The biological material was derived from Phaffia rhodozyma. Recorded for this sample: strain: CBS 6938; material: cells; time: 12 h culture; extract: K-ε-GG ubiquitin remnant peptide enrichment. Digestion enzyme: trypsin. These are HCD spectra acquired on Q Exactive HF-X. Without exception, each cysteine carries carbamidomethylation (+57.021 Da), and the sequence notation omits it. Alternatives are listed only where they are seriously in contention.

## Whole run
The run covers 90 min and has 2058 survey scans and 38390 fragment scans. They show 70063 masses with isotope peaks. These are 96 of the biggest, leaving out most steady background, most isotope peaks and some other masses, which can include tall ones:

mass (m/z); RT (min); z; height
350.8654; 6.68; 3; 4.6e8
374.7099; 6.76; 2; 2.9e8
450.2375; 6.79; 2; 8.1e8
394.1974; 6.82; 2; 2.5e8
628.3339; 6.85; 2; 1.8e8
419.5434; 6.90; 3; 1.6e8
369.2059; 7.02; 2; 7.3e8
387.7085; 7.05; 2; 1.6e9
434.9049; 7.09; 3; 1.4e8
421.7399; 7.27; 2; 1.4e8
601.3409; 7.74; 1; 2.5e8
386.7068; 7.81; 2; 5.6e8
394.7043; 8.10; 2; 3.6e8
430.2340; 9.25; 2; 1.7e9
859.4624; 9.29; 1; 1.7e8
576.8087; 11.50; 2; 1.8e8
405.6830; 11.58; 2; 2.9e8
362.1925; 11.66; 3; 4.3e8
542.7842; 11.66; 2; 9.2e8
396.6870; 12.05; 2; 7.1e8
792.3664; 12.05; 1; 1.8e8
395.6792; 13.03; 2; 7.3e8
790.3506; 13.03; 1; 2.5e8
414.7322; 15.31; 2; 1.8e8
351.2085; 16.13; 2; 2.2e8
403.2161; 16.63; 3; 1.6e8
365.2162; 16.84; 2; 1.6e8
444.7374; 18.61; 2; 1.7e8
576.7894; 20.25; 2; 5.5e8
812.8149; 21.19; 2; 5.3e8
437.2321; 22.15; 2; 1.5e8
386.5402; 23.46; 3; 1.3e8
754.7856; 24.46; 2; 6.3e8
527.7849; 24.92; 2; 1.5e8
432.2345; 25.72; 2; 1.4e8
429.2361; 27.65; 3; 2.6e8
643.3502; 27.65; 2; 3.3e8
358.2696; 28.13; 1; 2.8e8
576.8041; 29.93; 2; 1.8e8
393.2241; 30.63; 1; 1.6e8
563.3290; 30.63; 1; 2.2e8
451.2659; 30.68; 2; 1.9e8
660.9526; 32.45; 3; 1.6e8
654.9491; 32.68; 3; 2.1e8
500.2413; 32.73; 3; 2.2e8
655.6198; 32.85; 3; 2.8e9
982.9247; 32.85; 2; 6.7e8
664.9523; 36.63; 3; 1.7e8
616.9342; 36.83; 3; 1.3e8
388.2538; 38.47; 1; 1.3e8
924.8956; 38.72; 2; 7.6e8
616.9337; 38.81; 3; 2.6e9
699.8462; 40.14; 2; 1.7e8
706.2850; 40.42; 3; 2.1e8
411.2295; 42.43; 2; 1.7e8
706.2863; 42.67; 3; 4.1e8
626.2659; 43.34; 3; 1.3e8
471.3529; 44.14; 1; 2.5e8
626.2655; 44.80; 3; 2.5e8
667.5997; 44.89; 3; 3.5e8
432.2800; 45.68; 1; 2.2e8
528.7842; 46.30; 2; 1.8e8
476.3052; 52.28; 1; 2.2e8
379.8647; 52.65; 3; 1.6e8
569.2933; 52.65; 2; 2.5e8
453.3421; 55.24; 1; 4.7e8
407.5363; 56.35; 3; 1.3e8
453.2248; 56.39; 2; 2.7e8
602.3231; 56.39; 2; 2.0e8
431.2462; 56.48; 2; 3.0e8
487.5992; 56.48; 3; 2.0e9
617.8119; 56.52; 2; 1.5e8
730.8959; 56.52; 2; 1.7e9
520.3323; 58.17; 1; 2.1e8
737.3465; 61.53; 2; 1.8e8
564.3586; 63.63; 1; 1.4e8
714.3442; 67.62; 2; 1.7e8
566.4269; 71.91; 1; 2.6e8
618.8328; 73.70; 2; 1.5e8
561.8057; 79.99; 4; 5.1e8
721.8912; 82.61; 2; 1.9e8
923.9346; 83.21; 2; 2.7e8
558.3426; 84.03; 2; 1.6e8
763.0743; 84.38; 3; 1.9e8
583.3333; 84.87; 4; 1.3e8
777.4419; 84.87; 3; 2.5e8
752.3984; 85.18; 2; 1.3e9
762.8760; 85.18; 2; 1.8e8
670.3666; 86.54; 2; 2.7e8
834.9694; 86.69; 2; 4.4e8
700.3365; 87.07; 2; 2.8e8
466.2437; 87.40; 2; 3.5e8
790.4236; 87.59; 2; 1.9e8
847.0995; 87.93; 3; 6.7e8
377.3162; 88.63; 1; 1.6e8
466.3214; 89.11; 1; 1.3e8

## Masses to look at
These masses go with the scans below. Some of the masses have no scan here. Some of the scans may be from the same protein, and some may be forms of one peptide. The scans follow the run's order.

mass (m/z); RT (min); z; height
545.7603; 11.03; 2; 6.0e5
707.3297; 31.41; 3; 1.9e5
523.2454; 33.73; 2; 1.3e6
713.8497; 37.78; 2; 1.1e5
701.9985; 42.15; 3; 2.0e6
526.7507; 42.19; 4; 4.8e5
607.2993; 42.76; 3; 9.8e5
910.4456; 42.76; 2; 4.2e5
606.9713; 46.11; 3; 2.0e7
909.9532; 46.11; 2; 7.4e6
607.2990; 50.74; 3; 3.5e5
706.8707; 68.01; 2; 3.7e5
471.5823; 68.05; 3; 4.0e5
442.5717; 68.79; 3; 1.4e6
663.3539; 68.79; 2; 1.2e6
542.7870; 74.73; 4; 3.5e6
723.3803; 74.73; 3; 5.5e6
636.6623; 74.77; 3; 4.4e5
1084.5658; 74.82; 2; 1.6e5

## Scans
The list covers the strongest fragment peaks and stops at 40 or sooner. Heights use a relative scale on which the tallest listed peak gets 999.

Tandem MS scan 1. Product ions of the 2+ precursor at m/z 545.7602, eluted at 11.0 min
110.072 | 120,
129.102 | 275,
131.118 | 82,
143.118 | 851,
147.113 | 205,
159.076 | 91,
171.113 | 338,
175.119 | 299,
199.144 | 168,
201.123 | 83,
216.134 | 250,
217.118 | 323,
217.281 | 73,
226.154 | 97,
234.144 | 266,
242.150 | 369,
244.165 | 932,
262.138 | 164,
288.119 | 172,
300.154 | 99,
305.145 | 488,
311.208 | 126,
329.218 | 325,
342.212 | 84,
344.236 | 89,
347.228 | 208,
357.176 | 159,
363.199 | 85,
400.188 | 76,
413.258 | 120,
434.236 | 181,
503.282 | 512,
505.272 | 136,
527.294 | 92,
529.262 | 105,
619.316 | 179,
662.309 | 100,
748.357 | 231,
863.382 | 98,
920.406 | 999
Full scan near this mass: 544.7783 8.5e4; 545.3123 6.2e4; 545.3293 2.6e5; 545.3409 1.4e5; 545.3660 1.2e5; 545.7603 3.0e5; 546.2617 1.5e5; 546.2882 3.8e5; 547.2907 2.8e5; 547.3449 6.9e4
Assigned peaks: 175.119: y1 +R, 363.199: y3 +TS, 434.236: y4 +A, 505.272: y5 +A, 619.316: y6 +N, 748.357: y7 +E, 863.382: y8 +D, 920.406: y9 +G, 171.113: b2 +AV, 143.118: a2
Possible sequences:
  AVGDENAATSR (confident)
Source protein: Inosine-5'-monophosphate dehydrogenase (A0A0F7SXB9, Phaffia rhodozyma)

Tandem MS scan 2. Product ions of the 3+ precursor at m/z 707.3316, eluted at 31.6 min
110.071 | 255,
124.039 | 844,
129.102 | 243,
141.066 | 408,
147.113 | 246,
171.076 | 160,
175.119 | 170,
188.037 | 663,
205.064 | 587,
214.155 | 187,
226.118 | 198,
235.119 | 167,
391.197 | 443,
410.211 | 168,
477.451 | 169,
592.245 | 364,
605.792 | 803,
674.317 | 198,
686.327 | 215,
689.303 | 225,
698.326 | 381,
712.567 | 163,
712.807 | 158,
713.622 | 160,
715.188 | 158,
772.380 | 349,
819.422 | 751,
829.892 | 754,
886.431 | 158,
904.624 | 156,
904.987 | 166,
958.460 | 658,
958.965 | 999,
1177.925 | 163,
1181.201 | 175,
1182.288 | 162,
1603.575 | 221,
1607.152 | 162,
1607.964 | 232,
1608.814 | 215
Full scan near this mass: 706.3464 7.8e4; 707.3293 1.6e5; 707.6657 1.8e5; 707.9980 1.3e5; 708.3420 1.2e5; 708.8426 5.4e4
Assigned peaks: 147.113: y1 +K, 819.422: y9, 410.211: y9^2, 772.380: y15^2, 829.892: y16^2 +D, 886.431: y17^2 +I, 958.460: y19^2 +GS, 205.064: b2 +GM[Oxidation], 129.102: y1-H2O, 141.066: b2-CH4SO, 110.071: Imm-H, 958.965: y19^2+i
Possible sequences:
  GM[Oxidation]GSIDAMEHQKPSASSSGVK (fairly confident)
Source protein: Inosine-5'-monophosphate dehydrogenase (A0A0F7SXB9, Phaffia rhodozyma)

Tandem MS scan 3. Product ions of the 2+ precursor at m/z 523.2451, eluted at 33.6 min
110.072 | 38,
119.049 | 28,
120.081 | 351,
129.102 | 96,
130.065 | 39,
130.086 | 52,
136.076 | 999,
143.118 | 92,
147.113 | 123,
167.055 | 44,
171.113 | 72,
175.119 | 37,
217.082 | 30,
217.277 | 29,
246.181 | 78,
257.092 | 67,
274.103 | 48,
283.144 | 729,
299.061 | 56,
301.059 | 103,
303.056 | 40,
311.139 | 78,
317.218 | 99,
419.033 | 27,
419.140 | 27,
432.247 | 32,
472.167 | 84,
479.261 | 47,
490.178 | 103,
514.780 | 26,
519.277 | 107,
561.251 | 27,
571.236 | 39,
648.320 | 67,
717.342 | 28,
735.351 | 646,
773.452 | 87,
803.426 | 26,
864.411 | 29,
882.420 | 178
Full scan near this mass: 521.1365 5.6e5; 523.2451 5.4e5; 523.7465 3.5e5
Assigned peaks: 147.113: y1 +K, 246.181: y2 +V, 317.218: y3 +A, 432.247: y4 +D, 519.277: y5 +S, 648.320: y6 +E, 735.351: y7 +S, 882.420: y8 +F, 311.139: b2 +YF, 129.102: y1-H2O, 130.086: y1-NH3, 717.342: y7-H2O, 864.411: y8-H2O, 283.144: a2, 143.118: internal-AV-CO, 171.113: internal-AV, 217.082: internal-SE, 274.103: internal-SDA, 419.140: internal-SESD, 120.081: Imm-F, 136.076: Imm-Y
Possible sequences:
  YFSESDAVK (confident)
Source protein: Inosine-5'-monophosphate dehydrogenase (A0A0F7SXB9, Phaffia rhodozyma)

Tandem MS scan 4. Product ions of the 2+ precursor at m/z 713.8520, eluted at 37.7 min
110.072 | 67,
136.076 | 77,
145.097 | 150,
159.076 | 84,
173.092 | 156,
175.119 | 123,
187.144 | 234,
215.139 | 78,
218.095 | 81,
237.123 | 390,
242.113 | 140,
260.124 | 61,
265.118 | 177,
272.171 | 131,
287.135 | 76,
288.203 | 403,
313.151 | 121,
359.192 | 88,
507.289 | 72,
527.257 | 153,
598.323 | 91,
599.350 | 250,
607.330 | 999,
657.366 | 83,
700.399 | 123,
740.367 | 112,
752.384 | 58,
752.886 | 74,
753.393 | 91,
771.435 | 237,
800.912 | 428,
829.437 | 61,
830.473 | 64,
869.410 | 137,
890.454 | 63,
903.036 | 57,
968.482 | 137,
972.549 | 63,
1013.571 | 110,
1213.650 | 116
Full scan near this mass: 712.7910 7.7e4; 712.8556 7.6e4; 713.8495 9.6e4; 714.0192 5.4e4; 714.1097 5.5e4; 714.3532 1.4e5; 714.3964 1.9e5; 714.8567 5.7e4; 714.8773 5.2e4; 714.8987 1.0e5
Assigned peaks: 527.257: y5, 740.367: y8 +GGV, 869.410: y9 +E, 968.482: y10 +V, 173.092: b2 +TA, 260.124: b3 +S, 242.113: b3-H2O, 313.151: b4-H2O, 145.097: a2, 110.072: Imm-H
Possible sequences:
  TASAQVEGGVHGLNS (fairly confident)
Source protein: Inosine-5'-monophosphate dehydrogenase (A0A0F7SXB9, Phaffia rhodozyma)

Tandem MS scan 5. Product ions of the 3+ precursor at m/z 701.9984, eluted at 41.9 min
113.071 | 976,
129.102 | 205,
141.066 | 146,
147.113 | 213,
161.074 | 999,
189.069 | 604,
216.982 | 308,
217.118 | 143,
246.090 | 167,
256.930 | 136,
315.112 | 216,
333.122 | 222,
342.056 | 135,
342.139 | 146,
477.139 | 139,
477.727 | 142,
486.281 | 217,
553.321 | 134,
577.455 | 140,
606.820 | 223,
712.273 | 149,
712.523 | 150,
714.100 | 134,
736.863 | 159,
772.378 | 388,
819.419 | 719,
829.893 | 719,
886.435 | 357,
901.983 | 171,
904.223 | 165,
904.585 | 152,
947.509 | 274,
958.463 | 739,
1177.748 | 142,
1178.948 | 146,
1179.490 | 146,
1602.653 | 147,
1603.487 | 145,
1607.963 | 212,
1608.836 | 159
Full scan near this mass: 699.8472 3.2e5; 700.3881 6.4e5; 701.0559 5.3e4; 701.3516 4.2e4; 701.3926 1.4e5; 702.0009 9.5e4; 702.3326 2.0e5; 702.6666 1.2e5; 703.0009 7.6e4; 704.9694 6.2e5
Against scan 2, this peptide measures about 16.00 Da lighter. The peaks in common include that scan's y1, y9, y15^2, y16^2, y17^2 and y19^2. Shifted by that mass: scan 2's b2 to 189.069.
Assigned peaks: 147.113: y1 +K, 819.419: y9, 947.509: y10 +K, 606.820: y12^2 +HQ, 736.863: y14^2 +ME, 772.378: y15^2 +A, 829.893: y16^2 +D, 886.435: y17^2 +I, 958.463: y19^2 +GS, 189.069: b2 +GM, 246.090: b3 +G, 333.122: b4 +S, 129.102: y1-H2O, 315.112: b4-H2O, 161.074: a2
Possible sequences:
  GMGSIDAMEHQKPSASSSGVK (confident)
Source protein: Inosine-5'-monophosphate dehydrogenase (A0A0F7SXB9, Phaffia rhodozyma)

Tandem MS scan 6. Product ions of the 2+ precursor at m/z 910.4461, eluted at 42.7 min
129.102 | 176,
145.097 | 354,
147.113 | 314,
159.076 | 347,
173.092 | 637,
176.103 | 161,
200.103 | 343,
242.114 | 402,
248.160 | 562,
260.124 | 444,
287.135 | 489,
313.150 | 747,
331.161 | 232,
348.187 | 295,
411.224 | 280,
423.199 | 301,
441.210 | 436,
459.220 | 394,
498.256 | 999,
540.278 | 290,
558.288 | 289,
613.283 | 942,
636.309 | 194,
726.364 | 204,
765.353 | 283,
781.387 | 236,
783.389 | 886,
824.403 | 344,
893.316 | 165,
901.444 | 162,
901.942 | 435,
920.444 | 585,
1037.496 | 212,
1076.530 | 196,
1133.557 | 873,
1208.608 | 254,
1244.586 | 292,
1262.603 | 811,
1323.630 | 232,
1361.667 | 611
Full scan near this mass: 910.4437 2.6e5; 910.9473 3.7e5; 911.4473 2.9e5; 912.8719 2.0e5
Against scan 4, the neutral mass is about 393.19 Da heavier. Recurring here: that scan's b2 and b3. Shifted by that mass: that scan's y5 to 920.444 (y8 here), y8 to 1133.557 (y11 here), y9 to 1262.603 (y12 here), y10 to 1361.667 (y13 here).
Assigned peaks: 147.113: y1 +K, 248.160: y2 +T, 411.224: y3 +Y, 498.256: y4 +S, 613.283: y5 +N[Deamidated], 726.364: y6 +L, 783.389: y7 +G, 920.444: y8 +H, 1076.530: y10 +GV, 1133.557: y11 +G, 1262.603: y12 +E, 1361.667: y13 +V, 824.403: y16^2 +SAQ, 173.092: b2 +TA, 260.124: b3 +S, 331.161: b4 +A, 459.220: b5 +Q, 558.288: b6 +V, 1037.496: b11, 129.102: y1-H2O, 1244.586: y12-H2O, 242.114: b3-H2O, 313.150: b4-H2O, 441.210: b5-H2O, 540.278: b6-H2O, 145.097: a2, 901.444: precursor-H2O^2, 159.076: internal-AS, 200.103: internal-AQ, 287.135: internal-SAQ, 423.199: internal-HGLN[Deamidated]
Possible sequences:
  TASAQVEGGVHGLN[Deamidated]SYTK (confident)
Source protein: Inosine-5'-monophosphate dehydrogenase (A0A0F7SXB9, Phaffia rhodozyma)

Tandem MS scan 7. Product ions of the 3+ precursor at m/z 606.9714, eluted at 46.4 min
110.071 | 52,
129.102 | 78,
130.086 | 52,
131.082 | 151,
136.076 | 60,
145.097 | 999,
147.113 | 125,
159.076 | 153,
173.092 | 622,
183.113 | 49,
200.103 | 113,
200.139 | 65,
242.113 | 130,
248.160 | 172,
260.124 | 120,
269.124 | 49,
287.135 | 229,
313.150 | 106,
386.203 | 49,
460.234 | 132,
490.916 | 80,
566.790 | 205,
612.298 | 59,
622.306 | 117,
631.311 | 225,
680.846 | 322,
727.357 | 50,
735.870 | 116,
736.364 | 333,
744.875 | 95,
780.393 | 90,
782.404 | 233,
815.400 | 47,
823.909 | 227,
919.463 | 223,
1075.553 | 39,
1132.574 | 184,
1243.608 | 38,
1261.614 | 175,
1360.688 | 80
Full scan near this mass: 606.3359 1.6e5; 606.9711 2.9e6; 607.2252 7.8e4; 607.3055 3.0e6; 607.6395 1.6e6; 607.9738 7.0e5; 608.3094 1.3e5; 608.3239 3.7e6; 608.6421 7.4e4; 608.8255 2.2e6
Relative to scan 6, the neutral mass is about 0.99 Da lighter. Recurring here: that scan's b2, b3, y1 and y2. Moved by the same mass: scan 6's y5 to 612.298, y7 to 782.404, y8 to 919.463, y10 to 1075.553, y11 to 1132.574.
Assigned peaks: 147.113: y1 +K, 248.160: y2 +T, 612.298: y5 +NSY, 782.404: y7 +GL, 919.463: y8 +H, 460.234: y8^2, 1075.553: y10 +GV, 1132.574: y11 +G, 566.790: y11^2, 1261.614: y12 +E, 631.311: y12^2, 1360.688: y13 +V, 680.846: y13^2, 744.875: y14^2 +Q, 780.393: y15^2 +A, 823.909: y16^2 +S, 173.092: b2 +TA, 260.124: b3 +S, 129.102: y1-H2O, 130.086: y1-NH3, 1243.608: y12-H2O, 622.306: y12-H2O^2, 735.870: y14-H2O^2, 736.364: y14-NH3^2, 815.400: y16-NH3^2, 242.113: b3-H2O, 313.150: b4-H2O, 145.097: a2, 131.082: internal-AS-CO, 159.076: internal-AS, 200.103: internal-AQ, 269.124: internal-SAQ-H2O, 287.135: internal-SAQ, 386.203: internal-SAQV, 110.071: Imm-H, 136.076: Imm-Y
Possible sequences:
  TASAQVEGGVHGLNSYTK (confident)
Source protein: Inosine-5'-monophosphate dehydrogenase (A0A0F7SXB9, Phaffia rhodozyma)

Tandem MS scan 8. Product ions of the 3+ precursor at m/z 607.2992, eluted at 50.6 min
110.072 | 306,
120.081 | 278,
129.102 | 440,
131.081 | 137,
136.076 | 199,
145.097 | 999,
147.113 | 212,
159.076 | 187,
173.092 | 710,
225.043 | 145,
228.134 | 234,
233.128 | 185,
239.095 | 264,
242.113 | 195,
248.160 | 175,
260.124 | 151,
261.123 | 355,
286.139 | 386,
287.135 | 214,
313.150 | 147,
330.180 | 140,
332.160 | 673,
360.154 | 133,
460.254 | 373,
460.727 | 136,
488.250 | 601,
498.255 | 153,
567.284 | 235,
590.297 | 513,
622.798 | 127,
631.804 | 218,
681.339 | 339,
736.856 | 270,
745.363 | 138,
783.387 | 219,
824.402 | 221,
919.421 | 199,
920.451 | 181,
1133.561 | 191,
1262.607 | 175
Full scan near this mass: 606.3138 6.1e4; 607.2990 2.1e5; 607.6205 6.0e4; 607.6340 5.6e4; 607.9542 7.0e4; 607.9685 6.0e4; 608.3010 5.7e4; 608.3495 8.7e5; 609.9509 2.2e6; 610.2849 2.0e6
Same neutral mass as scan 6, at another charge, but 8 min later. The peaks in common include scan 6's y1, y2, y4, y7, y8, y11, y12 and y16^2.
Assigned peaks: 147.113: y1 +K, 248.160: y2 +T, 498.255: y4 +SY, 783.387: y7 +GLN[Deamidated], 920.451: y8 +H, 460.727: y8^2, 1133.561: y11 +GGV, 567.284: y11^2, 1262.607: y12 +E, 631.804: y12^2, 681.339: y13^2 +V, 745.363: y14^2 +Q, 824.402: y16^2 +SA, 173.092: b2 +TA, 260.124: b3 +S, 129.102: y1-H2O, 622.798: y12-H2O^2, 736.856: y14-NH3^2, 242.113: b3-H2O, 313.150: b4-H2O, 145.097: a2, 131.081: internal-AS-CO, 159.076: internal-AS, 228.134: internal-QV, 286.139: internal-VEG, 287.135: internal-SAQ, 110.072: Imm-H, 136.076: Imm-Y
Possible sequences:
  TASAQVEGGVHGLN[Deamidated]SYTK (fairly confident)
Source protein: Inosine-5'-monophosphate dehydrogenase (A0A0F7SXB9, Phaffia rhodozyma)

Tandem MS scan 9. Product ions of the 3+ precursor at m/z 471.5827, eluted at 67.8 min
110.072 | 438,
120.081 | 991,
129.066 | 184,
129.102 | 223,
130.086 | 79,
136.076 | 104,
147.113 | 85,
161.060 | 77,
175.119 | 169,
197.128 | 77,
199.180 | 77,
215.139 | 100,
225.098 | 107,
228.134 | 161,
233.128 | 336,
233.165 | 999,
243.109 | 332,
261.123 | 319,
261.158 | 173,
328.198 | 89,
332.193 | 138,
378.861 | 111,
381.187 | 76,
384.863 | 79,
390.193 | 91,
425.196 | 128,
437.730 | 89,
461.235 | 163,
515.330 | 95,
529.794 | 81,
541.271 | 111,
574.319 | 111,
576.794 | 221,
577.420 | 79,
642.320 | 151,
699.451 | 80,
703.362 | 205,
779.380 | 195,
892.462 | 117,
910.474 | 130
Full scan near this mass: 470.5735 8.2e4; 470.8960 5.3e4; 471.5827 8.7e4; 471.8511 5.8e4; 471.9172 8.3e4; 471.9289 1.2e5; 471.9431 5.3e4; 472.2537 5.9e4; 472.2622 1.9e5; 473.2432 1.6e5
Assigned peaks: 243.109: y2 +HS, 541.271: y5 +GLQ, 642.320: y6 +T, 779.380: y7 +H, 390.193: y7^2, 892.462: y8 +L, 576.794: y10^2 +PY, 384.863: y10^3, 261.158: b2 +FI, 225.098: y2-H2O, 381.187: y7-H2O^2, 437.730: y8-H2O^2, 233.165: a2, 233.128: internal-PY-CO, 261.123: internal-PY, 110.072: Imm-H, 120.081: Imm-F, 136.076: Imm-Y
Possible sequences:
  FIPYLHTGLQHS (confident)
Source protein: Inosine-5'-monophosphate dehydrogenase (A0A0F7SXB9, Phaffia rhodozyma)

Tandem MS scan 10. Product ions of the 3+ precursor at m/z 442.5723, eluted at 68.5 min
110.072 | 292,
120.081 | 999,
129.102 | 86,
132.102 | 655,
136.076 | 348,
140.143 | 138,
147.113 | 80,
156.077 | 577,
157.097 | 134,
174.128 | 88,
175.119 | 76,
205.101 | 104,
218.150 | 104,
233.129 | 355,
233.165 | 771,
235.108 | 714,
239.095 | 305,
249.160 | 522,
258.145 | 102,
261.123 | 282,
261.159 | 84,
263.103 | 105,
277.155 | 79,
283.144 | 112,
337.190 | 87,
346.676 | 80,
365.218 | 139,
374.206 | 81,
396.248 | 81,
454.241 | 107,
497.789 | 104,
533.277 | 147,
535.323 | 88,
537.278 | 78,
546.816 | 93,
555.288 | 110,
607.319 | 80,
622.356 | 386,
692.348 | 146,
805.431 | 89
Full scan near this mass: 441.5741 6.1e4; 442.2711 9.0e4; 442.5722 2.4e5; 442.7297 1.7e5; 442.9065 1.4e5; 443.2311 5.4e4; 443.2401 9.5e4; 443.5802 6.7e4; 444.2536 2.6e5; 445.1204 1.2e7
Against scan 9, the neutral mass is about 87.03 Da lighter. Shared peaks include that scan's b2. Shifted by that mass, divided by the ion's charge: that scan's y2 to 156.077 (y1 here), y5 to 454.241 (y4 here), y6 to 555.288 (y5 here), y7 to 692.348 (y6 here), y7^2 to 346.676 (y6^2 here).
Assigned peaks: 156.077: y1 +H, 454.241: y4 +GLQ, 555.288: y5 +T, 692.348: y6 +H, 346.676: y6^2, 805.431: y7 +L, 533.277: y9^2 +PY, 261.159: b2 +FI, 537.278: y5-H2O, 233.165: a2, 233.129: internal-PY-CO, 249.160: internal-YL-CO, 261.123: internal-PY, 277.155: internal-YL, 374.206: internal-IPY, 110.072: Imm-H, 120.081: Imm-F, 136.076: Imm-Y
Possible sequences:
  FIPYLHTGLQH (confident)
Source protein: Inosine-5'-monophosphate dehydrogenase (A0A0F7SXB9, Phaffia rhodozyma)

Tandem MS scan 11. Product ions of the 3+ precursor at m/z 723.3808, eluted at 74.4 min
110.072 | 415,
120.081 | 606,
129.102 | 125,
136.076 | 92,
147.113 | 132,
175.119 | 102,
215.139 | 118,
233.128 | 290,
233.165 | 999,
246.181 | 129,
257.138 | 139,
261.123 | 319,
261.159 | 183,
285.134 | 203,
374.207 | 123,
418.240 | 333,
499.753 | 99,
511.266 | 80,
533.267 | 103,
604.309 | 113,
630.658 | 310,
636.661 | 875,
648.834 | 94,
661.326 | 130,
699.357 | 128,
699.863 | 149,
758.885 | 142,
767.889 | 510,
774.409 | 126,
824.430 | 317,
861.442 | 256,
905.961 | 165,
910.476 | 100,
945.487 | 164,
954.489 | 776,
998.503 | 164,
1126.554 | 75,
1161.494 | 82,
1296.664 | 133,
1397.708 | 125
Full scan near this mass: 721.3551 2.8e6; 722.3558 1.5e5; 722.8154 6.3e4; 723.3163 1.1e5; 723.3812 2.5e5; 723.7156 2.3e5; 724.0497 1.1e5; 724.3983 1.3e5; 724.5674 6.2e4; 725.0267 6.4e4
Against scan 9, the neutral mass is about 755.39 Da heavier. Shared peaks include scan 9's b2. Moved by the same mass, divided by the ion's charge: that scan's y2 to 998.503 (y9 here), y5 to 1296.664 (y12 here), y6 to 1397.708 (y13 here), y7^2 to 767.889 (y14^2 here), y10^2 to 954.489 (y17^2 here).
Assigned peaks: 175.119: y1 +R, 418.240: y4 +SGV, 533.267: y5 +D, 661.326: y6 +Q, 774.409: y7 +L, 861.442: y8 +S, 998.503: y9 +H, 499.753: y9^2, 1126.554: y10 +Q, 1296.664: y12 +GL, 648.834: y12^2, 1397.708: y13 +T, 699.357: y13^2, 767.889: y14^2 +H, 824.430: y15^2 +L, 905.961: y16^2 +Y, 604.309: y16^3, 954.489: y17^2 +P, 636.661: y17^3, 261.159: b2 +FI, 758.885: y14-H2O^2, 945.487: y17-H2O^2, 233.165: a2, 233.128: internal-PY-CO, 261.123: internal-PY, 374.207: internal-IPY, 511.266: internal-PYLH, 110.072: Imm-H, 120.081: Imm-F, 136.076: Imm-Y, 699.863: y13^2+i
Possible sequences:
  FIPYLHTGLQHSLQDSGVR (confident)
Source protein: Inosine-5'-monophosphate dehydrogenase (A0A0F7SXB9, Phaffia rhodozyma)

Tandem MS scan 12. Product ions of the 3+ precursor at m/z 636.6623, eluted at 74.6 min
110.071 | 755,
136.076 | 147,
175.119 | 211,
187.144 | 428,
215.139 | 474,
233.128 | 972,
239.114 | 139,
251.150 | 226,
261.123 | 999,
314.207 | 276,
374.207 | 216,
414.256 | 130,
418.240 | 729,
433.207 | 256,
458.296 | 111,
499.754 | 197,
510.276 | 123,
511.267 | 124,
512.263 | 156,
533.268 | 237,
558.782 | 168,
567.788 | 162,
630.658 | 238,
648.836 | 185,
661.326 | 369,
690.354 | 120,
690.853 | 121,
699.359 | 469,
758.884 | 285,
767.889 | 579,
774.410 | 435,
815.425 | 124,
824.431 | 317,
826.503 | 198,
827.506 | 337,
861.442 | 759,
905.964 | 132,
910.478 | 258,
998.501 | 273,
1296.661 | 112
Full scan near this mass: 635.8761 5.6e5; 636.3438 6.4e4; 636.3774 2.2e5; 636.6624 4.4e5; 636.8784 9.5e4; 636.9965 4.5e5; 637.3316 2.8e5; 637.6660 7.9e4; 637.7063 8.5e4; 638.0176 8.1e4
Relative to scan 11, this peptide measures about 260.16 Da lighter. Recurring here: that scan's y9, y9^2, y12, y12^2, y13^2, y14^2, y15^2 and y16^2.
Assigned peaks: 175.119: y1 +R, 418.240: y4 +SGV, 533.268: y5 +D, 661.326: y6 +Q, 774.410: y7 +L, 861.442: y8 +S, 998.501: y9 +H, 499.754: y9^2, 1296.661: y12 +GLQ, 648.836: y12^2, 699.359: y13^2 +T, 767.889: y14^2 +H, 512.263: y14^3, 824.431: y15^2 +L, 905.964: y16^2 +Y, 261.123: b2 +PY, 374.207: b3 +L, 511.267: b4 +H, 910.478: b8, 567.788: b10^2 +HS, 690.354: y13-H2O^2, 690.853: y13-NH3^2, 758.884: y14-H2O^2, 815.425: y15-H2O^2, 558.782: b10-H2O^2, 233.128: a2, 630.658: precursor-H2O^3, 239.114: internal-HT, 251.150: internal-LH, 110.071: Imm-H, 136.076: Imm-Y
Possible sequences:
  PYLHTGLQHSLQDSGVR (confident)
Source protein: Inosine-5'-monophosphate dehydrogenase (A0A0F7SXB9, Phaffia rhodozyma)

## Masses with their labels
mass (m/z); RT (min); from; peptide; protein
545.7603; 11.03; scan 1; AVGDENAATSR; Inosine-5'-monophosphate dehydrogenase (A0A0F7SXB9)
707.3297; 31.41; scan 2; GM[Oxidation]GSIDAMEHQKPSASSSGVK; Inosine-5'-monophosphate dehydrogenase (A0A0F7SXB9)
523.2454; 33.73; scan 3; YFSESDAVK; Inosine-5'-monophosphate dehydrogenase (A0A0F7SXB9)
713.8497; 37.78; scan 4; TASAQVEGGVHGLNS; Inosine-5'-monophosphate dehydrogenase (A0A0F7SXB9)
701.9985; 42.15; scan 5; GMGSIDAMEHQKPSASSSGVK; Inosine-5'-monophosphate dehydrogenase (A0A0F7SXB9)
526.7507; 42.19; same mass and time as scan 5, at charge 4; GMGSIDAMEHQKPSASSSGVK; Inosine-5'-monophosphate dehydrogenase (A0A0F7SXB9)
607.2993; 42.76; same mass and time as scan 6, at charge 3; TASAQVEGGVHGLN[Deamidated]SYTK; Inosine-5'-monophosphate dehydrogenase (A0A0F7SXB9)
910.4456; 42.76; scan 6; TASAQVEGGVHGLN[Deamidated]SYTK; Inosine-5'-monophosphate dehydrogenase (A0A0F7SXB9)
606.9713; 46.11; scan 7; TASAQVEGGVHGLNSYTK; Inosine-5'-monophosphate dehydrogenase (A0A0F7SXB9)
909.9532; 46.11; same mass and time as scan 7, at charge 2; TASAQVEGGVHGLNSYTK; Inosine-5'-monophosphate dehydrogenase (A0A0F7SXB9)
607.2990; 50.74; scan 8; TASAQVEGGVHGLN[Deamidated]SYTK; Inosine-5'-monophosphate dehydrogenase (A0A0F7SXB9)
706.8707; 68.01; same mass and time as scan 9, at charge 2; FIPYLHTGLQHS; Inosine-5'-monophosphate dehydrogenase (A0A0F7SXB9)
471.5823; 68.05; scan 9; FIPYLHTGLQHS; Inosine-5'-monophosphate dehydrogenase (A0A0F7SXB9)
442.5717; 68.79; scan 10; FIPYLHTGLQH; Inosine-5'-monophosphate dehydrogenase (A0A0F7SXB9)
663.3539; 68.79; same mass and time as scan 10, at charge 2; FIPYLHTGLQH; Inosine-5'-monophosphate dehydrogenase (A0A0F7SXB9)
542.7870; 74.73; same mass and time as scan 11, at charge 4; FIPYLHTGLQHSLQDSGVR; Inosine-5'-monophosphate dehydrogenase (A0A0F7SXB9)
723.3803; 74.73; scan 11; FIPYLHTGLQHSLQDSGVR; Inosine-5'-monophosphate dehydrogenase (A0A0F7SXB9)
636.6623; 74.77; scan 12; PYLHTGLQHSLQDSGVR; Inosine-5'-monophosphate dehydrogenase (A0A0F7SXB9)
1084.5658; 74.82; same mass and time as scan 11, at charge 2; FIPYLHTGLQHSLQDSGVR; Inosine-5'-monophosphate dehydrogenase (A0A0F7SXB9)

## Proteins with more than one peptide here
- Scans 1, 2, 3, 4, 5, 6, 7, 8, 9, 10, 11 and 12: 9 peptides of Inosine-5'-monophosphate dehydrogenase (A0A0F7SXB9, Phaffia rhodozyma). These scans cover residues 417-457, 475-493 and 513-530 of its 534 residues.